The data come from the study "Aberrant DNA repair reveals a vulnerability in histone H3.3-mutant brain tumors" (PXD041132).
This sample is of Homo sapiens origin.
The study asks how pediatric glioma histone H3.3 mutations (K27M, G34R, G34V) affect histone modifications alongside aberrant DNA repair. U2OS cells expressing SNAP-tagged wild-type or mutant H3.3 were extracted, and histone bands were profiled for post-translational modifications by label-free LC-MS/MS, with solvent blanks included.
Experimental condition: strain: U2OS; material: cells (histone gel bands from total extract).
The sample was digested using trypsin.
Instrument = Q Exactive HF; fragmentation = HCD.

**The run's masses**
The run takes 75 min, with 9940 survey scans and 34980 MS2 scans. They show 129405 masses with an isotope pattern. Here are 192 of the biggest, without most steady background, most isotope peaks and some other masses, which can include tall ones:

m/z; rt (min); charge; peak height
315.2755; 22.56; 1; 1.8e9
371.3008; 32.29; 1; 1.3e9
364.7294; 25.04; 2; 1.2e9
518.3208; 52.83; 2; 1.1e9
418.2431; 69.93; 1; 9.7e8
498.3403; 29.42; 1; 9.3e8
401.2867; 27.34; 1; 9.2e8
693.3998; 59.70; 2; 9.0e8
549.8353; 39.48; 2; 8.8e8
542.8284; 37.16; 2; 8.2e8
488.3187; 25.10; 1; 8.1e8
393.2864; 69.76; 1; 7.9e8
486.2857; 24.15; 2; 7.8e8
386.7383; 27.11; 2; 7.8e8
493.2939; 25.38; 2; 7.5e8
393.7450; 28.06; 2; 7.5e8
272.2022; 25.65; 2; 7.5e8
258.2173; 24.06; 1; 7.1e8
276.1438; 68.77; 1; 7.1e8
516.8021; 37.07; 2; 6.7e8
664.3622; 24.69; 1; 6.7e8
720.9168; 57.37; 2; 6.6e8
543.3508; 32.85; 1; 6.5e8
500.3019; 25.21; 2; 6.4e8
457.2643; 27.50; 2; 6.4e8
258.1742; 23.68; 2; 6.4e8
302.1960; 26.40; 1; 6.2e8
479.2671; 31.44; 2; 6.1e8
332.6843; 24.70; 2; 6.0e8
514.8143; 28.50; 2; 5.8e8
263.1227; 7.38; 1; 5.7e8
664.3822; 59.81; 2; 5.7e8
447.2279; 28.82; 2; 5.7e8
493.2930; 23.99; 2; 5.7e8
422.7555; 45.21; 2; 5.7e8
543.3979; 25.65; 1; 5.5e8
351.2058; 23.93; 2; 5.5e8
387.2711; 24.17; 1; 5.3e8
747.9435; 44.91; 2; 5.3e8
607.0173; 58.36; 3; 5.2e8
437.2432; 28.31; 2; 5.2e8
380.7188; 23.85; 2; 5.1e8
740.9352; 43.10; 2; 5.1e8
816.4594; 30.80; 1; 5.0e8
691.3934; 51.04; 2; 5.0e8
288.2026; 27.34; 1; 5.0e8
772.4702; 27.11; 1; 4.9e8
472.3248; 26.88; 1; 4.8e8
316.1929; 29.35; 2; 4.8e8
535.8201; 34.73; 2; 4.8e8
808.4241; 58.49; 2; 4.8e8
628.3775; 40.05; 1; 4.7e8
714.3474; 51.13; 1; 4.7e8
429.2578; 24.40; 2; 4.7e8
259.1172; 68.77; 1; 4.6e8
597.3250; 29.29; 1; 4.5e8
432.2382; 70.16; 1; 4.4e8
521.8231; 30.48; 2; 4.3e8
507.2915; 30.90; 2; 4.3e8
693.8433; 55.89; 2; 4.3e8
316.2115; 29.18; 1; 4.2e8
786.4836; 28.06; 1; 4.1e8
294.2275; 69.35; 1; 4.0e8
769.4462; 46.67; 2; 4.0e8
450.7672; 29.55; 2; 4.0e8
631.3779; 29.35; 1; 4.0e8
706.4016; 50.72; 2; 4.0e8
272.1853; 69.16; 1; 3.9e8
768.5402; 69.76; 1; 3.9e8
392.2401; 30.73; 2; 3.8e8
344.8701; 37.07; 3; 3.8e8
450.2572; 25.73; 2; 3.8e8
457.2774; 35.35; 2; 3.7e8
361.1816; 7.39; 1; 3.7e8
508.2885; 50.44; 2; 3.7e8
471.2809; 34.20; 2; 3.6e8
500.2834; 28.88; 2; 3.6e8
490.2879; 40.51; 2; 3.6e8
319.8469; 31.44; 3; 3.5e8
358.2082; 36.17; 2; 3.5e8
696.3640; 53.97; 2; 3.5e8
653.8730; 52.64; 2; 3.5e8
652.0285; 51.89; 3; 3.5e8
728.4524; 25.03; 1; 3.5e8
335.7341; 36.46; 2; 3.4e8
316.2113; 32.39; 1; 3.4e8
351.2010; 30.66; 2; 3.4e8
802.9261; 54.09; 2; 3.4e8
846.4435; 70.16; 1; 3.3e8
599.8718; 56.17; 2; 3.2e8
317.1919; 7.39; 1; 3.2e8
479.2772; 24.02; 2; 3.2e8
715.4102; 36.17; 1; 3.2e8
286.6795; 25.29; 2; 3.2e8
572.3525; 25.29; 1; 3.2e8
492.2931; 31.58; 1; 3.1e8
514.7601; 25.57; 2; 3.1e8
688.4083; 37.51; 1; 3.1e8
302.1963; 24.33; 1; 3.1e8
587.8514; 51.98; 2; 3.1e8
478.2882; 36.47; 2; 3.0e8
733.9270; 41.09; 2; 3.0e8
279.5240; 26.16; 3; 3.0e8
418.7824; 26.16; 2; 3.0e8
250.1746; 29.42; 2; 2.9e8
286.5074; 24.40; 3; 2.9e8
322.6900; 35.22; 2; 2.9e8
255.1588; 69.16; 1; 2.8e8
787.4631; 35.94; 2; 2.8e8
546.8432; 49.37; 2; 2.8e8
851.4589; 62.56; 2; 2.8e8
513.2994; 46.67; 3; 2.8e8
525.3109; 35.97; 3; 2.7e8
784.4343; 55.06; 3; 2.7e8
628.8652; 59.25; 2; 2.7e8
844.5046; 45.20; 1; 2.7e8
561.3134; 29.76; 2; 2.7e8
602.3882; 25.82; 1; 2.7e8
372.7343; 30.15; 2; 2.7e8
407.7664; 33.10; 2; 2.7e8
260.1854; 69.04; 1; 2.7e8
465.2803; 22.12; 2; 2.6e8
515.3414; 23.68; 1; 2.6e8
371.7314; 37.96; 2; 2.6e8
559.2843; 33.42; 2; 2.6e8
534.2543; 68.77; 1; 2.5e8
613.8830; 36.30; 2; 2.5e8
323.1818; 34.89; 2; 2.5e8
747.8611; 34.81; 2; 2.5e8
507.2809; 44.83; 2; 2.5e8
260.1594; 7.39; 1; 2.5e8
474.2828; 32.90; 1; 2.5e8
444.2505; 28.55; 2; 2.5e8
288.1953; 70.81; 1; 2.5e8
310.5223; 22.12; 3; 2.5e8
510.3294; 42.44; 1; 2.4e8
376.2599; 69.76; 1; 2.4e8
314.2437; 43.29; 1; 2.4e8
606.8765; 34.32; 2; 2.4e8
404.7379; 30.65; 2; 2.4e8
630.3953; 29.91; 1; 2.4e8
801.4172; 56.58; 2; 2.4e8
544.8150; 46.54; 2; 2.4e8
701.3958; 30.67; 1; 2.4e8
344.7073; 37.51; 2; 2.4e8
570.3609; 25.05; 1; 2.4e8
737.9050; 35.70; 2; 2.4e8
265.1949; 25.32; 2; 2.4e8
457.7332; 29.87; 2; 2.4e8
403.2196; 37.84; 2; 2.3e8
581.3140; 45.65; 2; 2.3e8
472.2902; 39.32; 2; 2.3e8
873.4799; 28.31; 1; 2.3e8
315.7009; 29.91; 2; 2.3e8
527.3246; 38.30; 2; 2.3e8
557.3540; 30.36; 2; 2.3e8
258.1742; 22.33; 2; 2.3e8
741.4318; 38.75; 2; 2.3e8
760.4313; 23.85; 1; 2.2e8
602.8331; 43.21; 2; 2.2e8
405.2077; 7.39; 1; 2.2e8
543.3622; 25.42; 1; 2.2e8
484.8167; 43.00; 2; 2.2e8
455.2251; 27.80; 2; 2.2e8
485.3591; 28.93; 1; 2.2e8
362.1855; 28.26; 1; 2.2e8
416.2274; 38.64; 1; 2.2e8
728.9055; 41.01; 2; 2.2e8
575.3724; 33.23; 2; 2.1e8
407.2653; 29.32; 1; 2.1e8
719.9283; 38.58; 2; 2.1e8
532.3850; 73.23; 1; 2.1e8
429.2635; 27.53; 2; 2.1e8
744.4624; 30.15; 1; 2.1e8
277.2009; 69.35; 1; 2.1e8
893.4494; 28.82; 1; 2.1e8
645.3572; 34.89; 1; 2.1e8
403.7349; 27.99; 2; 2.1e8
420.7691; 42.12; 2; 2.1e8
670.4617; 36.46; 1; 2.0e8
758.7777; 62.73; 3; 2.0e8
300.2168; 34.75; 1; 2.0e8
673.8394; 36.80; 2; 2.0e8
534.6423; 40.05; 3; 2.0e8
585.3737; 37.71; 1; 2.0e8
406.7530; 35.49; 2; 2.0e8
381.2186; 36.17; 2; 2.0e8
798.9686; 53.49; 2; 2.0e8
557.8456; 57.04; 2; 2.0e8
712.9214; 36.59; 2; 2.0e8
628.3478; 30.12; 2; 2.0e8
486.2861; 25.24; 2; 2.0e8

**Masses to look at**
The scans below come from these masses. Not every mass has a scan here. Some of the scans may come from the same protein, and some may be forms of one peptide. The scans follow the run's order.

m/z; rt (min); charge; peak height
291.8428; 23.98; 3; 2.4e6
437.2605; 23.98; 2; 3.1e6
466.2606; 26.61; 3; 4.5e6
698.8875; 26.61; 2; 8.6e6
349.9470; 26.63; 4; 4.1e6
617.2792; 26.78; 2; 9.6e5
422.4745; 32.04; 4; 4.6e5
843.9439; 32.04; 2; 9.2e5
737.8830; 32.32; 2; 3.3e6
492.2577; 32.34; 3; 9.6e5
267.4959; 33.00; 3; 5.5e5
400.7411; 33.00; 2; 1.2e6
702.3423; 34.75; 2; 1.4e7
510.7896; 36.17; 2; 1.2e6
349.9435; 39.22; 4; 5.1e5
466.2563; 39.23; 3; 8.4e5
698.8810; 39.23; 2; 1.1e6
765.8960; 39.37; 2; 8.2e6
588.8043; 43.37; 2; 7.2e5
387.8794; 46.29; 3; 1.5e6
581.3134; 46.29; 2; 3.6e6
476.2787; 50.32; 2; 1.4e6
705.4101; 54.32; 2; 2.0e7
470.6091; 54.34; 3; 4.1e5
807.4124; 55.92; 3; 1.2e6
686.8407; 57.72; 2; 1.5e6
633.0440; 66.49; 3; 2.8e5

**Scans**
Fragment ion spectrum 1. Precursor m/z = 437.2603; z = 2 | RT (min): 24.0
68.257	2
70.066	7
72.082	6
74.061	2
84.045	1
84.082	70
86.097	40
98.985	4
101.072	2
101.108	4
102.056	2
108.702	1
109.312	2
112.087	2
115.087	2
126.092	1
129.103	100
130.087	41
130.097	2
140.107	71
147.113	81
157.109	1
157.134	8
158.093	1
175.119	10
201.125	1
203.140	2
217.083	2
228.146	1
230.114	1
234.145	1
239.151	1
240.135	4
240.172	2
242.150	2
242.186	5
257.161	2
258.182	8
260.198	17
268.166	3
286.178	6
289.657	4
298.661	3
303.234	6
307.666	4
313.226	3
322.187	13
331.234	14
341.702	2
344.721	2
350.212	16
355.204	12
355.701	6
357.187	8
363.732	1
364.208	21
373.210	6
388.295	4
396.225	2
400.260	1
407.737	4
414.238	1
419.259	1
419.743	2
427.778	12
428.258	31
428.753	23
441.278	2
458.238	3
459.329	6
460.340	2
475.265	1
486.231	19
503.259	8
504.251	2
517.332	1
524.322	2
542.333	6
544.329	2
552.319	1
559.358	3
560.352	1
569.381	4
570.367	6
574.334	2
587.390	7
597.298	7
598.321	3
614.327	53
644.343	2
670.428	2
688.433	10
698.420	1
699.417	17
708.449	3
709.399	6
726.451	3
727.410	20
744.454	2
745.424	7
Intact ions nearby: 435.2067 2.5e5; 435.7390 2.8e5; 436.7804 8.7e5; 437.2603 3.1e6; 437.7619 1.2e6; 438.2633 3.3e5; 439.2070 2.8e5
Explained peaks:
147.113 y1+
260.198 y2+
388.295 y3+
517.332 y4+
228.146 b2+
357.187 b3+
486.231 b4+
614.327 b5+
307.666 b5++
727.410 b6+
364.208 b6++
129.103 y1-H2O+
130.087 y1-NH3+
242.186 y2-H2O+
597.298 b5-NH3+
298.661 b5-H2O++
709.399 b6-H2O+
355.204 b6-H2O++
458.238 a4+
699.417 a6+
428.258 parent-H2O++
428.753 parent-NH3++
84.045 immonium E-H2O
84.082 immonium K-NH3
86.097 immonium L/I
101.108 immonium K
102.056 immonium E
112.087 immonium R-NH3
Putative peptide: RAEEKIK - near certain
From: Large ribosomal subunit protein uL15 (RPL27A, P46776)

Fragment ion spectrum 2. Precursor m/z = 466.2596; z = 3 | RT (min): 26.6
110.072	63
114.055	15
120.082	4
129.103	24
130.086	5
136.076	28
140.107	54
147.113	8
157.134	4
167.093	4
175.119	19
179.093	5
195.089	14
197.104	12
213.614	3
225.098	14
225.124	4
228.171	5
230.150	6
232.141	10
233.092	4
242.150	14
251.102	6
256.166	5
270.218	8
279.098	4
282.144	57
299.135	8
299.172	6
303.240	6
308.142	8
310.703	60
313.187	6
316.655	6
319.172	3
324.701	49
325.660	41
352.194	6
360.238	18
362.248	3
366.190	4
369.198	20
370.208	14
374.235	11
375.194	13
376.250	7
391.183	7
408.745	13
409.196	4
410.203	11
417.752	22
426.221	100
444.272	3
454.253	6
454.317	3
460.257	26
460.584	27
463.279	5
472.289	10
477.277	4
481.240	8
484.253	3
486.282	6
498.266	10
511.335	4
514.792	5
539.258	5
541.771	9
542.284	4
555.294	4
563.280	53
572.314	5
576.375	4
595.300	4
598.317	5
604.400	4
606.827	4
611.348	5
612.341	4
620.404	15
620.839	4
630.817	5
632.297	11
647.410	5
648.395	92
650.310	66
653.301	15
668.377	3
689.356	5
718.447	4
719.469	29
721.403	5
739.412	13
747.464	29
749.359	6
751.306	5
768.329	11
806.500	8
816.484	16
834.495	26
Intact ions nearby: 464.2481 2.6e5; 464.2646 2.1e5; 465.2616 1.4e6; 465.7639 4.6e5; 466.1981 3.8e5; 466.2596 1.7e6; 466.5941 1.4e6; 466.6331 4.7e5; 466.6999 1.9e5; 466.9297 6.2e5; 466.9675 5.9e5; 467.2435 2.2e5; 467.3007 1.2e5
Explained peaks:
175.119 y1+
232.141 y2+
369.198 y3+
426.221 y4+
213.614 y4++
563.280 y5+
282.144 y5++
650.310 y6+
325.660 y6++
375.194 y7++
606.827 y11++
454.317 b3+
511.335 b4+
648.395 b5+
324.701 b5++
747.464 b6+
374.235 b6++
834.495 b7+
417.752 b7++
486.282 b8++
514.792 b9++
409.196 y4-NH3+
632.297 y6-H2O+
316.655 y6-H2O++
366.190 y7-H2O++
541.771 y10-NH3++
598.317 y11-NH3++
816.484 b7-H2O+
408.745 b7-H2O++
477.277 b8-H2O++
157.134 a1+
270.218 a2+
620.404 a5+
719.469 a6+
806.500 a7+
460.257 parent-H2O+++
460.584 parent-NH3+++
167.093 int(GH-CO)
195.089 int(GH)
197.104 int(SH-CO)
225.098 int(SH)
110.072 immonium H
Putative peptide: K(+56.03)LRGHVSHGHGR - very likely
From: Large ribosomal subunit protein uL15 (RPL27A, P46776)

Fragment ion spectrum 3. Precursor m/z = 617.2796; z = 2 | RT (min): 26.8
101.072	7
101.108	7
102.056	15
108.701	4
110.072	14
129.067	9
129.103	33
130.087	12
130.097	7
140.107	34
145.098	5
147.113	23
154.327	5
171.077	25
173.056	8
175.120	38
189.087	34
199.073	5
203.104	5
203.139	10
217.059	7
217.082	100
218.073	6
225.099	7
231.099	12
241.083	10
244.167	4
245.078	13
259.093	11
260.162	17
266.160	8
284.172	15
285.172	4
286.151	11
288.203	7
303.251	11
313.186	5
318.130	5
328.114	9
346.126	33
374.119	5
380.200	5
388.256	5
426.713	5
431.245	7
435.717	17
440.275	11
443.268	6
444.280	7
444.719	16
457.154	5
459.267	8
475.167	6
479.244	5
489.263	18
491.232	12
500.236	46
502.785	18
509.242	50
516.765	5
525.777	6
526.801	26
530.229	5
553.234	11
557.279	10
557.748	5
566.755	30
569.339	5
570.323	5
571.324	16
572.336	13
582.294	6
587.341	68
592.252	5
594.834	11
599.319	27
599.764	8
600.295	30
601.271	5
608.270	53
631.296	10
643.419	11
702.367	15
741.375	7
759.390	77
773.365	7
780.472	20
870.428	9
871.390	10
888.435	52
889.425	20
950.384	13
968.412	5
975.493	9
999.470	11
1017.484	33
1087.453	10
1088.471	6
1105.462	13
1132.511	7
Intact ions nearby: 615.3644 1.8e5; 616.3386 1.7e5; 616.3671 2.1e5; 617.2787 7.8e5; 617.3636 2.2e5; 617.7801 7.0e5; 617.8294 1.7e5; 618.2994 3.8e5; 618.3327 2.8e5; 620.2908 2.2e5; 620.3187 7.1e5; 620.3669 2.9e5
Explained peaks:
147.113 y1+
284.172 y2+
440.275 y3+
587.341 y4+
702.367 y5+
759.390 y6+
380.200 y6++
888.435 y7+
444.719 y7++
1017.484 y8+
509.242 y8++
1132.511 y9+
566.755 y9++
217.082 b2+
346.126 b3+
475.167 b4+
950.384 b8+
1087.453 b9+
129.103 y1-H2O+
130.087 y1-NH3+
266.160 y2-H2O+
741.375 y6-H2O+
870.428 y7-H2O+
435.717 y7-H2O++
999.470 y8-H2O+
500.236 y8-H2O++
557.748 y9-H2O++
199.073 b2-H2O+
328.114 b3-H2O+
457.154 b4-H2O+
189.087 a2+
318.130 a3+
608.270 parent-H2O++
173.056 int(GD)
231.099 int(EE-CO)
241.083 int(EE-H2O)
245.078 int(DE)
259.093 int(EE)
374.119 int(DEE)
101.108 immonium K
102.056 immonium E
110.072 immonium H
Putative peptide: TDEEGDFRHK - near certain
From: Junctional adhesion molecule C (JAM3, Q9BX67)

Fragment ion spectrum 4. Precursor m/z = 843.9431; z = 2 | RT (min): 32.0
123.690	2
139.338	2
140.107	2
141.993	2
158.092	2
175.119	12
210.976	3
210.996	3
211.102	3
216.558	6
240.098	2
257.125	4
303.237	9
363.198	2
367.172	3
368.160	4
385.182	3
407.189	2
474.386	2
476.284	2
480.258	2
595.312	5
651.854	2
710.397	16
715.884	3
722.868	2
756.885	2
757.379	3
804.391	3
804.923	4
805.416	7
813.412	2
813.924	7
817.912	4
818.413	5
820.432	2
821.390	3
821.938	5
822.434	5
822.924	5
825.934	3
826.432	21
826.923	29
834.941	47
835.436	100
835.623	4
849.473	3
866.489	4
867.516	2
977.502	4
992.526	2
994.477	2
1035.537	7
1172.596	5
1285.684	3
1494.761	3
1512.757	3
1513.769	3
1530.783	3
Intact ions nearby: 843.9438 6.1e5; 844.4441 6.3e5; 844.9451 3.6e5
Explained peaks:
175.119 y1+
363.198 y3+
476.284 y4+
710.397 y6+
866.489 y7+
595.312 y10++
651.854 y11++
715.884 y12++
257.125 b2+
385.182 b3+
821.390 b7+
1512.757 b13+
756.885 b13++
158.092 y1-NH3+
849.473 y7-NH3+
1035.537 y9-NH3+
1172.596 y10-NH3+
1285.684 y11-NH3+
240.098 b2-NH3+
367.172 b3-H2O+
368.160 b3-NH3+
480.258 b4-H2O+
1494.761 b13-H2O+
834.941 parent-H2O++
835.436 parent-NH3++
1513.769 b13+ iso1
Putative peptide: QQQLHGERPHLTSR - near certain
From: Coiled-coil domain-containing protein 137 (CCDC137, Q6PK04)

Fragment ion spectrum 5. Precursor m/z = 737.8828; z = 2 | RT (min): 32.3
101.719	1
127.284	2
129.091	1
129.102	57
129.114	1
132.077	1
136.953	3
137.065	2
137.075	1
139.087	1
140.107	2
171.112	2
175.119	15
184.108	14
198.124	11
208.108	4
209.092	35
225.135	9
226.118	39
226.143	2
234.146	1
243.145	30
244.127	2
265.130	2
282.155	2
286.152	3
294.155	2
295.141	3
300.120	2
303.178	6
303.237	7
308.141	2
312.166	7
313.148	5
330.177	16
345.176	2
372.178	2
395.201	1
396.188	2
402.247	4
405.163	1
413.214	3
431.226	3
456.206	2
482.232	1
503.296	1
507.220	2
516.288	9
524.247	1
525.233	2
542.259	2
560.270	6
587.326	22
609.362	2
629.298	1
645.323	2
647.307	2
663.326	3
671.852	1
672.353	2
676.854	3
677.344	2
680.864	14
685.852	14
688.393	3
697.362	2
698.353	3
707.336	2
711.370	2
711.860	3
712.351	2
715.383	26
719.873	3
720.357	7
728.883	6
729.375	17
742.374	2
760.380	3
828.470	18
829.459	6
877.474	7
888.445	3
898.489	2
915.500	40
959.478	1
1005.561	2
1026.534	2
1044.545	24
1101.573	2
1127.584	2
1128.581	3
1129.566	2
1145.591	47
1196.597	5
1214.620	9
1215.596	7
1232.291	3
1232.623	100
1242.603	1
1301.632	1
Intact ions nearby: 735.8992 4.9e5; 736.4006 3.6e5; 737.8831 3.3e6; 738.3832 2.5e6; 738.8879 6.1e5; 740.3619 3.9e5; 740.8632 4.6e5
Explained peaks:
175.119 y1+
303.178 y2+
402.247 y3+
516.288 y4+
587.326 y5+
715.383 y6+
828.470 y7+
915.500 y8+
1044.545 y9+
1145.591 y10+
1232.623 y11+
680.864 y12++
243.145 b2+
330.177 b3+
431.226 b4+
560.270 b5+
647.307 b6+
760.380 b7+
888.445 b8+
959.478 b9+
286.152 y2-NH3+
698.353 y6-NH3+
1026.534 y9-H2O+
1127.584 y10-H2O+
1214.620 y11-H2O+
1215.596 y11-NH3+
671.852 y12-H2O++
672.353 y12-NH3++
225.135 b2-H2O+
226.118 b2-NH3+
312.166 b3-H2O+
313.148 b3-NH3+
413.214 b4-H2O+
542.259 b5-H2O+
742.374 b7-H2O+
728.883 parent-H2O++
729.375 parent-NH3++
405.163 int(STES)
129.114 immonium R
1128.581 y10-H2O+ iso1
Putative peptide: NKSTESLQANVQR - near certain
From: Large ribosomal subunit protein eL13 (RPL13, P26373)

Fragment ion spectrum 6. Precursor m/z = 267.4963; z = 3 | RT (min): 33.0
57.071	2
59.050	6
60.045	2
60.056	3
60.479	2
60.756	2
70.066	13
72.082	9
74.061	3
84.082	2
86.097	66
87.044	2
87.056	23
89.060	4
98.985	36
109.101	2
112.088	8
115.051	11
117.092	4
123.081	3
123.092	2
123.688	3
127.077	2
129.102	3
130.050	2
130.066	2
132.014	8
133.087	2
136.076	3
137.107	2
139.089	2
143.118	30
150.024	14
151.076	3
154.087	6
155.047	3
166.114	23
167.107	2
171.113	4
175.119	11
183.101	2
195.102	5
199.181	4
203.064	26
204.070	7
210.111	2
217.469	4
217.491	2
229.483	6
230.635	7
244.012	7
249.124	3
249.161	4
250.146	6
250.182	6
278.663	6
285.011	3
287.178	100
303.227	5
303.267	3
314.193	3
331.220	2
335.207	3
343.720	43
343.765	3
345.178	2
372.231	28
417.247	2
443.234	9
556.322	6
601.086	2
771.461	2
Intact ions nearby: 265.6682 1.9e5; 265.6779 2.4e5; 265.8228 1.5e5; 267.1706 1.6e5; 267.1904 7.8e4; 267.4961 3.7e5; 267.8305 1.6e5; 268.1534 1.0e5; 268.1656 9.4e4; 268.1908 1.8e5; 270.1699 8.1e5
Explained peaks:
175.119 y1+
331.220 y2+
166.114 y2++
230.635 y3++
287.178 y4++
343.720 y5++
229.483 y5+++
372.231 y6++
115.051 b2+
314.193 y2-NH3+
443.234 y3-NH3+
556.322 y4-NH3+
278.663 y4-NH3++
335.207 y5-NH3++
87.056 a2+
143.118 int(GL-CO)
171.113 int(GL)
86.097 immonium L/I
112.088 immonium R-NH3
Putative peptide: GGLLERR - near certain
From: Nestin (NES, P48681)

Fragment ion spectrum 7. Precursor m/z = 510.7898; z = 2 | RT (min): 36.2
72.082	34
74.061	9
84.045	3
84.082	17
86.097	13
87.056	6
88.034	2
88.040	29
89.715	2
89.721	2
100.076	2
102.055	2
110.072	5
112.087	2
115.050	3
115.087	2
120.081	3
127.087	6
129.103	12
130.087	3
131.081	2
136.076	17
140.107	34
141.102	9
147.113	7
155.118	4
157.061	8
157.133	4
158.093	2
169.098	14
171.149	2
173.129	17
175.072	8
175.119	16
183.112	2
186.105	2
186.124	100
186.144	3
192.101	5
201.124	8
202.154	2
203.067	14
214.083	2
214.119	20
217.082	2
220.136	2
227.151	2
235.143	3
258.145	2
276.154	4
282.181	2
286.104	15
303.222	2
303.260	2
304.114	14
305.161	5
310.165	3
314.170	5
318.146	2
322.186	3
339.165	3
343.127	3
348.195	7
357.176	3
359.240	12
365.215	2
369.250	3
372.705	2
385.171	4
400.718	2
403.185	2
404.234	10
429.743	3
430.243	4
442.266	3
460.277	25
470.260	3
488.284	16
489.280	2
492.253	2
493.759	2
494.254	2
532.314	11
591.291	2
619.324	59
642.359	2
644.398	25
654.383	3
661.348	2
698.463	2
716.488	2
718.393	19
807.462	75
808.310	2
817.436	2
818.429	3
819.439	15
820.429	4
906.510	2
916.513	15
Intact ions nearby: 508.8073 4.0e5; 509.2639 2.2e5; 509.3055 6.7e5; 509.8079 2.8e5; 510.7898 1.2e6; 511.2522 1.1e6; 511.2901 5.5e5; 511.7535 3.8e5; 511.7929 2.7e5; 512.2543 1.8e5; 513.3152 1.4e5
Explained peaks:
147.113 y1+
276.154 y2+
460.277 y3+
644.398 y4+
807.462 y5+
404.234 y5++
214.119 b2+
129.103 y1-H2O+
130.087 y1-NH3+
258.145 y2-H2O+
442.266 y3-H2O+
87.056 a1+
186.124 a2+
532.314 int(YK(+56.03)K(+56.03))
72.082 immonium V
84.045 immonium E-H2O
84.082 immonium K-NH3
102.055 immonium E
136.076 immonium Y
Putative peptide: NVYK(+56.03)K(+56.03)EK - very likely
From: Large ribosomal subunit protein eL13 (RPL13, P26373)

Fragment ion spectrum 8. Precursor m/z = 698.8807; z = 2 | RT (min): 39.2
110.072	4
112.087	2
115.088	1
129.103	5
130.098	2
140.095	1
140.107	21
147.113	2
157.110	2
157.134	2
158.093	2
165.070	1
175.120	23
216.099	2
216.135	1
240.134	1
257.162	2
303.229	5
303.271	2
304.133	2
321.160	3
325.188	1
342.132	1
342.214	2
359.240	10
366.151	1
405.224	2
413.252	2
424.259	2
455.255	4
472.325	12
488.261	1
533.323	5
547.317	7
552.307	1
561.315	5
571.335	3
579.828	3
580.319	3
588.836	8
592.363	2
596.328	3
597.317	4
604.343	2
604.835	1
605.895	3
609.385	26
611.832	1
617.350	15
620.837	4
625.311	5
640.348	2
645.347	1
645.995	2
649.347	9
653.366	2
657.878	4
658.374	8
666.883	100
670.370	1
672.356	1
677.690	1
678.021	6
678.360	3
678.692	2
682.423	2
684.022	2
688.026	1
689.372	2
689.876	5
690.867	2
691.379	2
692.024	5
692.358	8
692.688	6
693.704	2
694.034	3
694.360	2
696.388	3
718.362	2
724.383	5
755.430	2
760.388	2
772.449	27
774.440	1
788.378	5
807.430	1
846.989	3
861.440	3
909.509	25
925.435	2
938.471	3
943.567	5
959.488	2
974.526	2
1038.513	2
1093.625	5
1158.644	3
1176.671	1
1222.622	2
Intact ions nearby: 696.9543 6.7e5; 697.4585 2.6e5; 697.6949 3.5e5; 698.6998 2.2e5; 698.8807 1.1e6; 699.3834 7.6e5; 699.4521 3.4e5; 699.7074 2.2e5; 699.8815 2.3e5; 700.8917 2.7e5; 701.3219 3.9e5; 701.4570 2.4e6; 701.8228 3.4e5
Explained peaks:
175.120 y1+
359.240 y2+
472.325 y3+
609.385 y4+
772.449 y5+
909.509 y6+
455.255 y6++
1093.625 y7+
547.317 y7++
620.837 y8++
649.347 y9++
304.133 b3+
488.261 b4+
625.311 b5+
788.378 b6+
925.435 b7+
1038.513 b8+
611.832 b9++
157.110 y1-H2O+
158.093 y1-NH3+
342.214 y2-NH3+
592.363 y4-NH3+
755.430 y5-NH3+
1176.671 y8-CH4SO+
588.836 y8-CH4SO++
617.350 y9-CH4SO++
240.134 b3-CH4SO+
424.259 b4-CH4SO+
561.315 b5-CH4SO+
724.383 b6-CH4SO+
861.440 b7-CH4SO+
974.526 b8-CH4SO+
1158.644 b9-CH4SO+
129.103 a2+
597.317 a5+
760.388 a6+
666.883 parent-CH4SO++
689.876 parent-H2O++
110.072 immonium H
112.087 immonium R-NH3
Putative peptide: VGM(+15.99)K(+56.03)HYHLK(+56.03)R - very likely
From: Large ribosomal subunit protein uL15 (RPL27A, P46776)

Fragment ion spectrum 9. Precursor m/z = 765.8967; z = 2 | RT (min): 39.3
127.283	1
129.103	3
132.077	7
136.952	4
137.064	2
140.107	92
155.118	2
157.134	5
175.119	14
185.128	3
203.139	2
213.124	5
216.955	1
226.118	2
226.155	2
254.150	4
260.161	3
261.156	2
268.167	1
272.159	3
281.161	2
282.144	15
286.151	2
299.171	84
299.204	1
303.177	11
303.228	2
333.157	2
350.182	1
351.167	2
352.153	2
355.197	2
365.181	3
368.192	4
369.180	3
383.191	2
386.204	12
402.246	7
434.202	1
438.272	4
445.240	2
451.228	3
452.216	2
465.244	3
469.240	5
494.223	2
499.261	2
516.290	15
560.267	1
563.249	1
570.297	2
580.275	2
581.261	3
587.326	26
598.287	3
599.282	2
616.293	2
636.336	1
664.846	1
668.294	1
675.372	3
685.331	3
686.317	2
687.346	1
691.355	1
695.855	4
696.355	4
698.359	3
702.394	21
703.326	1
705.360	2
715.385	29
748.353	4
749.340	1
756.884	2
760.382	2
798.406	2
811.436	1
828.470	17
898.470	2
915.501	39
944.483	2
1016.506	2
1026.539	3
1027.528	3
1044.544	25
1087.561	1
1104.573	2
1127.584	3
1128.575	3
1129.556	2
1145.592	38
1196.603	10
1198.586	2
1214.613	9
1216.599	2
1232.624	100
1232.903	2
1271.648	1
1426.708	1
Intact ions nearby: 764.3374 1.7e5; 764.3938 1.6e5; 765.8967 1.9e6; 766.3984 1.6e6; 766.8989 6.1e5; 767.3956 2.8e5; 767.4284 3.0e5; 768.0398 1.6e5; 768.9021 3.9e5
Against scan 5, this peptide measures about 56.03 Da heavier. Shared peaks include scan 5's y4+, y5+, y6+, y7+, y8+, y9+, y10+ and y11+. Shifted by that mass: scan 5's b2+ to 299.171, b3+ to 386.204, b5+ to 616.293, b6+ to 703.326.
Explained peaks:
175.119 y1+
303.177 y2+
402.246 y3+
516.290 y4+
587.326 y5+
715.385 y6+
828.470 y7+
915.501 y8+
1044.544 y9+
1145.592 y10+
1232.624 y11+
299.171 b2+
386.204 b3+
616.293 b5+
703.326 b6+
1129.556 b10+
286.151 y2-NH3+
499.261 y4-NH3+
570.297 y5-NH3+
698.359 y6-NH3+
811.436 y7-NH3+
898.470 y8-NH3+
1026.539 y9-H2O+
1127.584 y10-H2O+
1128.575 y10-NH3+
1214.613 y11-H2O+
281.161 b2-H2O+
282.144 b2-NH3+
368.192 b3-H2O+
369.180 b3-NH3+
469.240 b4-H2O+
598.287 b5-H2O+
798.406 b7-H2O+
254.150 int(K(+56.03)S-H2O)
272.159 int(K(+56.03)S)
Putative peptide: NK(+56.03)STESLQANVQR - very likely
From: Large ribosomal subunit protein eL13 (RPL13, P26373)

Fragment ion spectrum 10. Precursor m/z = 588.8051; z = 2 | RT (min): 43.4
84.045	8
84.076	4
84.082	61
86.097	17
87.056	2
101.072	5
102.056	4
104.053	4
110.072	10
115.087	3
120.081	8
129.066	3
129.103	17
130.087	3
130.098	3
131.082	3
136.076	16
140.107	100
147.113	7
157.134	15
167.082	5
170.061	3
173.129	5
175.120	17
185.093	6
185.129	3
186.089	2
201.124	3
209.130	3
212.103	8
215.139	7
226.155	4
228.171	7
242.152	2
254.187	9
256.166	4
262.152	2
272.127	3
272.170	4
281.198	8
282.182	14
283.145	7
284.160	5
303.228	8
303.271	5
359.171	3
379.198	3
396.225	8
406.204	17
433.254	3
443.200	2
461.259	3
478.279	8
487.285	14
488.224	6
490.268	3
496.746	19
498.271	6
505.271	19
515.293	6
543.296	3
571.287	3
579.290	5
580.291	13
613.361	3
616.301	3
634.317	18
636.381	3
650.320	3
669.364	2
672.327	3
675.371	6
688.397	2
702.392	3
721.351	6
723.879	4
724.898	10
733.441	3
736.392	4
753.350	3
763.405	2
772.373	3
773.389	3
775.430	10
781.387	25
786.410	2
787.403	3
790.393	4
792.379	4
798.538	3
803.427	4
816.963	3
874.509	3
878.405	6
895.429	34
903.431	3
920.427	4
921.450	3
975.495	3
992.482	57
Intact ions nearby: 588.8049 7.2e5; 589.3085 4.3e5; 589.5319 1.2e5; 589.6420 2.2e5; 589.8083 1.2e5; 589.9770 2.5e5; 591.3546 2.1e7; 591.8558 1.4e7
Explained peaks:
175.120 y1+
262.152 y2+
406.204 y4+
505.271 y5+
634.317 y6+
781.387 y7+
895.429 y8+
992.482 y9+
496.746 y9++
282.182 b2+
396.225 b3+
543.296 b4+
616.301 y6-H2O+
878.405 y8-NH3+
379.198 b3-NH3+
157.134 a1+
254.187 a2+
580.291 parent-NH3++
359.171 int(PNF)
84.045 immonium E-H2O
87.056 immonium N
102.056 immonium E
120.081 immonium F
Putative peptide: K(+56.03)PNFEVGSSR - very likely
From: Anamorsin (CIAPIN1, Q6FI81)

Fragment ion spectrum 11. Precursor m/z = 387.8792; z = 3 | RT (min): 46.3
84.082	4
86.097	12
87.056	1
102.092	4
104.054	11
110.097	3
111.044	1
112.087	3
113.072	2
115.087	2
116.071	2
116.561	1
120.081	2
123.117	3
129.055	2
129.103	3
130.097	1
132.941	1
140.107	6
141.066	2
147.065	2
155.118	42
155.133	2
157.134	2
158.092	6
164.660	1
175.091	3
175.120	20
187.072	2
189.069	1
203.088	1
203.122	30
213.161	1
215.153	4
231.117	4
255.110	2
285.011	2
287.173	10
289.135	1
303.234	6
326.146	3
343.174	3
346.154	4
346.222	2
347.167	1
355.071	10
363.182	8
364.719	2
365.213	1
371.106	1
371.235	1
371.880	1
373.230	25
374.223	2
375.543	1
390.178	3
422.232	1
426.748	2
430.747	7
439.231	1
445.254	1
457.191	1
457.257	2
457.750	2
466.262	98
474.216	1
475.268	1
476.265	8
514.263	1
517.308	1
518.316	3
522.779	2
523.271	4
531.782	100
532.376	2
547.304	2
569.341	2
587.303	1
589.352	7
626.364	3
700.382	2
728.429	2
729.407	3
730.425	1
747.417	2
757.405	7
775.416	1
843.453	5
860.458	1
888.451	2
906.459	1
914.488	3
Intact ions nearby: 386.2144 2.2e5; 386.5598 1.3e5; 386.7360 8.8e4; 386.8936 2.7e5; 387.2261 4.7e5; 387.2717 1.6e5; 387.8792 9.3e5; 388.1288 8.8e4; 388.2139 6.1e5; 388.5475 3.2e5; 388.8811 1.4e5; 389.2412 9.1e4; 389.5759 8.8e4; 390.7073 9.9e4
Explained peaks:
175.120 y1+
363.182 y3+
476.265 y4+
589.352 y5+
373.230 y6++
430.747 y7++
466.262 y8++
531.782 y9++
231.117 b2+
158.092 y1-NH3+
289.135 y2-NH3+
346.154 y3-NH3+
728.429 y6-NH3+
364.719 y6-NH3++
843.453 y7-NH3+
422.232 y7-NH3++
914.488 y8-NH3+
457.257 y8-H2O++
457.750 y8-NH3++
522.779 y9-H2O++
523.271 y9-NH3++
203.122 a2+
175.091 int(MA-CO)
187.072 int(AD)
189.069 int(GM)
203.088 int(MA)
343.174 int(ADR)
474.216 int(MADR)
86.097 immonium L/I
104.054 immonium M
112.087 immonium R-NH3
Putative peptide: VMADRIIGMR - near certain
From: Aspartate aminotransferase, mitochondrial (GOT2, P00505)

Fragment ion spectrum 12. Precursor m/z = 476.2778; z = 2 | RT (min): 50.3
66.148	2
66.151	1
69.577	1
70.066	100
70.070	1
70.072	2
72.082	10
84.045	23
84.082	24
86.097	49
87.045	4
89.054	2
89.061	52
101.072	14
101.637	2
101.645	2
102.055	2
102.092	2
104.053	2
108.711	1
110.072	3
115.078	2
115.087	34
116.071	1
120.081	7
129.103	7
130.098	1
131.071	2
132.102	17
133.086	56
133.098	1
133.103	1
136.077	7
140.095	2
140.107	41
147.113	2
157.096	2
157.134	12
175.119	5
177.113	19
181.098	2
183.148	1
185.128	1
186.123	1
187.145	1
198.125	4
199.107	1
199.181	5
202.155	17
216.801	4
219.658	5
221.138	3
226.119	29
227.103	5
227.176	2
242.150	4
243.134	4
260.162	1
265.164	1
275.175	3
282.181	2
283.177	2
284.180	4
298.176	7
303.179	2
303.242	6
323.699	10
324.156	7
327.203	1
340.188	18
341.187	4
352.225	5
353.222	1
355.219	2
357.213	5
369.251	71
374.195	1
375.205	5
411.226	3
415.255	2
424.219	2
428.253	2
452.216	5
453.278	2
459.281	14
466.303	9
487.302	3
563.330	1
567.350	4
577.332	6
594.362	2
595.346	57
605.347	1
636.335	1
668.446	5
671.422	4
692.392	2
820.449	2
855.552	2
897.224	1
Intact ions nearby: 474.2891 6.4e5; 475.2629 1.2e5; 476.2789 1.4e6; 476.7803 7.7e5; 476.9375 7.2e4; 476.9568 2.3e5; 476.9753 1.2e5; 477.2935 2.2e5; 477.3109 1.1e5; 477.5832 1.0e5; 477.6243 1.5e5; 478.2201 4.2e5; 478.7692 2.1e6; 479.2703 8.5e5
Explained peaks:
132.102 y1+
260.162 y2+
357.213 y3+
369.251 b2+
466.303 b3+
595.346 b4+
298.176 b4++
692.392 b5+
820.449 b6+
242.150 y2-H2O+
243.134 y2-NH3+
340.188 y3-NH3+
352.225 b2-NH3+
577.332 b4-H2O+
157.134 a1+
567.350 a4+
198.125 int(PQ-CO)
199.107 int(PE-CO)
226.119 int(PQ)
227.103 int(PE)
282.181 int(K(+56.03)P)
324.156 int(PEP)
411.226 int(K(+56.03)PE)
452.216 int(PEPQ)
70.066 immonium P
84.045 immonium E-H2O
86.097 immonium L/I
101.072 immonium Q
102.055 immonium E
Putative peptide: K(+56.03)K(+56.03)PEPQL - likely; else (+56.03)-KK(+56.03)PEPQL - long shot
From: Coiled-coil domain-containing protein 137 (CCDC137, Q6PK04)

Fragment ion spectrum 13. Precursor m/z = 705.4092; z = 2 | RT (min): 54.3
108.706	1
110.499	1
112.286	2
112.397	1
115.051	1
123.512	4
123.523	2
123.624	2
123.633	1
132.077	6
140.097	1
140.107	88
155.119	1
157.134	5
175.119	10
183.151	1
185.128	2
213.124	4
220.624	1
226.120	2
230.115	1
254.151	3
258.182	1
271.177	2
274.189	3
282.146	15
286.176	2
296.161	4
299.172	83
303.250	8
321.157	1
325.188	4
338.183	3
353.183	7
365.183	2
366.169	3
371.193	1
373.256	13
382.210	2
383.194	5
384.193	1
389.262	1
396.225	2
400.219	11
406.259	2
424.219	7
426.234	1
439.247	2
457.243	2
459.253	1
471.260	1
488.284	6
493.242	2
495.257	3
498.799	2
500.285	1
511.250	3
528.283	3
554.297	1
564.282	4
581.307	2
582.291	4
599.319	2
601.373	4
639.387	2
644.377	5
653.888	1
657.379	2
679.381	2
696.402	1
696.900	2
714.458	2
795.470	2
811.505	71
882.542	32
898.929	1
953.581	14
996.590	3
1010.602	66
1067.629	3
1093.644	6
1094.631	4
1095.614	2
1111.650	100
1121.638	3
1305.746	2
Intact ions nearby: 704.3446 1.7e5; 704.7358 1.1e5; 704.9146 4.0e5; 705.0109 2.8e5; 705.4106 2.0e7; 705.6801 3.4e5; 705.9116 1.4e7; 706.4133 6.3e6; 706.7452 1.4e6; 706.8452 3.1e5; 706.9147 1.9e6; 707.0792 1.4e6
Explained peaks:
175.119 y1+
274.189 y2+
373.256 y3+
488.284 y4+
601.373 y5+
714.458 y6+
811.505 y7+
406.259 y7++
882.542 y8+
953.581 y9+
1010.602 y10+
1111.650 y11+
299.172 b2+
400.219 b3+
457.243 b4+
528.283 b5+
599.319 b6+
471.260 y4-NH3+
1093.644 y11-H2O+
1094.631 y11-NH3+
639.387 y12-H2O++
282.146 b2-NH3+
382.210 b3-H2O+
383.194 b3-NH3+
511.250 b5-NH3+
581.307 b6-H2O+
582.291 b6-NH3+
396.225 b8-H2O++
271.177 a2+
500.285 a5+
696.402 parent-H2O++
696.900 parent-NH3++
230.115 int(TGA)
258.182 int(K(+56.03)T-CO)
286.176 int(K(+56.03)T)
Putative peptide: NK(+56.03)TGAAPIIDVVR - very likely
From: Large ribosomal subunit protein uL15 (RPL27A, P46776)

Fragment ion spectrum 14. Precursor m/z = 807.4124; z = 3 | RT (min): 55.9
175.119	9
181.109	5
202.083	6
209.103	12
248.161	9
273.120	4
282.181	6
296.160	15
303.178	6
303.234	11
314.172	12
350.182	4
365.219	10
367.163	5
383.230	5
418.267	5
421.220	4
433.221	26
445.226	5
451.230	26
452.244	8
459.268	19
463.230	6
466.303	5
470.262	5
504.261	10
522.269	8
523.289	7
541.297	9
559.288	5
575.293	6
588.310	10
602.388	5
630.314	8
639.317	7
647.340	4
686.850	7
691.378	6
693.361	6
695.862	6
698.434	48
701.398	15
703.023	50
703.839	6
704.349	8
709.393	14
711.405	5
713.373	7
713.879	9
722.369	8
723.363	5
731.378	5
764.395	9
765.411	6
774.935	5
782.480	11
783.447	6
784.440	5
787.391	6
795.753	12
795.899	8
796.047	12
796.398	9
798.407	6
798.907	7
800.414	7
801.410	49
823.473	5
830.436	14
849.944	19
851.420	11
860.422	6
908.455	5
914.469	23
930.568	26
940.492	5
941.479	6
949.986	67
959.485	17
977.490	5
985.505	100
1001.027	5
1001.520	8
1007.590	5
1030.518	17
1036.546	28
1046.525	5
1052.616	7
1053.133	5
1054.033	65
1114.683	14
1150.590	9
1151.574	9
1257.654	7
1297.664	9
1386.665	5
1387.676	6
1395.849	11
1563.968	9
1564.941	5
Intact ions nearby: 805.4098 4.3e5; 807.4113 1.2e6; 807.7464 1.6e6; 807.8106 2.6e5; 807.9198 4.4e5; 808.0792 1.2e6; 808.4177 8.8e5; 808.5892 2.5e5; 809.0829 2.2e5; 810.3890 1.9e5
Explained peaks:
175.119 y1+
303.178 y3+
459.268 y5+
588.310 y6+
701.398 y7+
830.436 y8+
959.485 y9+
1030.518 y10+
1257.654 y12+
800.414 y15++
849.944 y16++
914.469 y17++
949.986 y18++
985.505 y19++
1054.033 y20++
703.023 y20+++
764.395 y21+++
314.172 b2+
451.230 b3+
522.269 b4+
639.317 b11++
695.862 b12++
731.378 b13++
795.899 b14++
860.422 b15++
941.479 y9-H2O+
296.160 b2-H2O+
433.221 b3-H2O+
504.261 b4-H2O+
575.293 b5-H2O+
630.314 b11-H2O++
722.369 b13-H2O++
787.391 b14-NH3++
851.420 b15-H2O++
908.455 b16-NH3++
801.410 parent-H2O+++
181.109 int(HA-CO)
209.103 int(HA)
796.398 b14++ iso1
Putative peptide: EK(+56.03)HAAEVARDNLAEELEGVAGR - very likely
From: Nestin (NES, P48681)

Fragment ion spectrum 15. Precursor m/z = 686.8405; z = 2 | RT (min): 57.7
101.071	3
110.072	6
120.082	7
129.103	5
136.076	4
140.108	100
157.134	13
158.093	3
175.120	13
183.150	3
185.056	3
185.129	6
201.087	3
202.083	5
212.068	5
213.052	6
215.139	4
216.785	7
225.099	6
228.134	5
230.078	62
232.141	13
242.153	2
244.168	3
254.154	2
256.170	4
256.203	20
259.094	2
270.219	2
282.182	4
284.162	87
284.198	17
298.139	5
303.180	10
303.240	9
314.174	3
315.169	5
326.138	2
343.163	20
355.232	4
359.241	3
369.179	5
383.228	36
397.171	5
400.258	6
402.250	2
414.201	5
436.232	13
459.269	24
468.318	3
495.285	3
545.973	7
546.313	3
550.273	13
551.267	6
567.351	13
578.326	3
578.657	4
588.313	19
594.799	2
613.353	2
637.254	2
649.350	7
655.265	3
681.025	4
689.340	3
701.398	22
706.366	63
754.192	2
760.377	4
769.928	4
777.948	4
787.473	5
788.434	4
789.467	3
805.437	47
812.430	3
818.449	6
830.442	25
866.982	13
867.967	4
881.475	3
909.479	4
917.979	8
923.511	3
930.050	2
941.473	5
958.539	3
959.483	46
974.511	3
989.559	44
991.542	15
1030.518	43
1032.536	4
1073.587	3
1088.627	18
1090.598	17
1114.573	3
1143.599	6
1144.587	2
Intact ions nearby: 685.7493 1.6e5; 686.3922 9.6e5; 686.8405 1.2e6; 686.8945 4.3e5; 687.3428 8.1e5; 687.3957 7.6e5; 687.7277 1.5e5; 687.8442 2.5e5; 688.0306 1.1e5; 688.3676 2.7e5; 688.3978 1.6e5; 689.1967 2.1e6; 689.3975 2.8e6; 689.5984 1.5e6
Compared with scan 14, the neutral mass is about 1047.55 Da lighter. Recurring here: scan 14's y1+, y3+, y5+, y6+, y7+, y8+, y9+ and y10+.
Explained peaks:
175.120 y1+
232.141 y2+
303.180 y3+
402.250 y4+
459.269 y5+
588.313 y6+
701.398 y7+
830.442 y8+
959.483 y9+
1030.518 y10+
1143.599 y11+
230.078 b2+
343.163 b3+
414.201 b4+
158.093 y1-NH3+
812.430 y8-H2O+
941.473 y9-H2O+
212.068 b2-H2O+
213.052 b2-NH3+
326.138 b3-NH3+
397.171 b4-NH3+
655.265 b6-NH3+
202.083 a2+
315.169 a3+
228.134 int(GVA)
314.174 int(LAE)
Putative peptide: DNLAEELEGVAGR - near certain
From: Nestin (NES, P48681)

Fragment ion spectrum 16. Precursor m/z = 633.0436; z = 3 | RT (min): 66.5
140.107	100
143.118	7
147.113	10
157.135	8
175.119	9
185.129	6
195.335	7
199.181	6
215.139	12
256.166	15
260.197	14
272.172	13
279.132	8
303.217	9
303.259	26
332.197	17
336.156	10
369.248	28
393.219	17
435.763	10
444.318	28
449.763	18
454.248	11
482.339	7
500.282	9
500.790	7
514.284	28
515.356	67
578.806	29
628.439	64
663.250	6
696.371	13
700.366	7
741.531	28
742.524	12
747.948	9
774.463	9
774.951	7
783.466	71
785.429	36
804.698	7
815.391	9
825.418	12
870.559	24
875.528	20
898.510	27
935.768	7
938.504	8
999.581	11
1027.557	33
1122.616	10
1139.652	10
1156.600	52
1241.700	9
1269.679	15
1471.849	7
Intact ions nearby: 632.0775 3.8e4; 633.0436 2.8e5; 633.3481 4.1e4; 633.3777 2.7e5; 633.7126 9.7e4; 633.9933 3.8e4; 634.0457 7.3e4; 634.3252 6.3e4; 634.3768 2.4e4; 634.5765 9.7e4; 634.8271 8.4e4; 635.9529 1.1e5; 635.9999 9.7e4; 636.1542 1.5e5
Explained peaks:
147.113 y1+
260.197 y2+
444.318 y3+
515.356 y4+
628.439 y5+
870.559 y7+
747.948 y12++
783.466 y13++
875.528 y14++
332.197 b2+
785.429 b6+
393.219 b6++
898.510 b7+
449.763 b7++
1027.557 b8+
514.284 b8++
1156.600 b9+
578.806 b9++
1269.679 b10+
774.463 y13-H2O++
774.951 y13-NH3++
157.135 int(LA-CO)
185.129 int(LA)
256.166 int(K(+56.03)A)
369.248 int(LAK(+56.03))
Putative peptide: FK(+56.03)ARPELEELLAK(+56.03)LK - very likely
From: Large ribosomal subunit protein mL48 (MRPL48, Q96GC5)

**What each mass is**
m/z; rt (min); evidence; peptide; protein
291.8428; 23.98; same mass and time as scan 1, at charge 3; RAEEKIK; RPL27A
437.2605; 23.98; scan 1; RAEEKIK; RPL27A
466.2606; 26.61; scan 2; K(+56.03)LRGHVSHGHGR; RPL27A
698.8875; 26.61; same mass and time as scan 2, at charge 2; K(+56.03)LRGHVSHGHGR; RPL27A
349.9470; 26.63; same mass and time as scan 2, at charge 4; K(+56.03)LRGHVSHGHGR; RPL27A
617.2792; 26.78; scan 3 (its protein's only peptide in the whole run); TDEEGDFRHK; JAM3 (rests on one peptide)
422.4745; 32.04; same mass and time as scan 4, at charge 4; QQQLHGERPHLTSR; CCDC137
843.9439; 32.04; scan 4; QQQLHGERPHLTSR; CCDC137
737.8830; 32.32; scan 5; NKSTESLQANVQR; RPL13
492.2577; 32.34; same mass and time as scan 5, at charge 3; NKSTESLQANVQR; RPL13
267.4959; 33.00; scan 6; GGLLERR; NES
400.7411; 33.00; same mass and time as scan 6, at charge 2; GGLLERR; NES
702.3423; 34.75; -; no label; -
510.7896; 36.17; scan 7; NVYK(+56.03)K(+56.03)EK; RPL13
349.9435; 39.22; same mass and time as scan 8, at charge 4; VGM(+15.99)K(+56.03)HYHLK(+56.03)R; RPL27A
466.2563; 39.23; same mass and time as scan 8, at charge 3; VGM(+15.99)K(+56.03)HYHLK(+56.03)R; RPL27A
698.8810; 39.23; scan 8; VGM(+15.99)K(+56.03)HYHLK(+56.03)R; RPL27A
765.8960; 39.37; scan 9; NK(+56.03)STESLQANVQR; RPL13
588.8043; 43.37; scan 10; K(+56.03)PNFEVGSSR; CIAPIN1
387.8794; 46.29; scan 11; VMADRIIGMR; GOT2
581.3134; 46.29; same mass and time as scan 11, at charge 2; VMADRIIGMR; GOT2
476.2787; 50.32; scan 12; K(+56.03)K(+56.03)PEPQL (site uncertain); CCDC137
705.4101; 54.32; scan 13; NK(+56.03)TGAAPIIDVVR; RPL27A
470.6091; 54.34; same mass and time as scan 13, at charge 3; NK(+56.03)TGAAPIIDVVR; RPL27A
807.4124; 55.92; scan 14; EK(+56.03)HAAEVARDNLAEELEGVAGR; NES
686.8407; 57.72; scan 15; DNLAEELEGVAGR; NES
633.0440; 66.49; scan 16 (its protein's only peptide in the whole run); FK(+56.03)ARPELEELLAK(+56.03)LK; MRPL48 (rests on one peptide)

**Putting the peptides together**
- Scans 1, 2, 8 and 13: 4 peptides of Large ribosomal subunit protein uL15 (RPL27A, P46776). These scans cover residues 10-21, 56-65, 93-105 and 132-138 of its 148 residues.
- Scans 4 and 12: 2 peptides of Coiled-coil domain-containing protein 137 (CCDC137, Q6PK04). These scans cover residues 269-289 of its 289 residues.
- Scans 5, 7 and 9: 2 peptides of Large ribosomal subunit protein eL13 (RPL13, P26373). These scans cover residues 104-116 and 159-165 of its 211 residues.
- Scans 6, 14 and 15: 3 peptides of Nestin (NES, P48681). These scans cover residues 73-94 and 233-239 of its 1621 residues.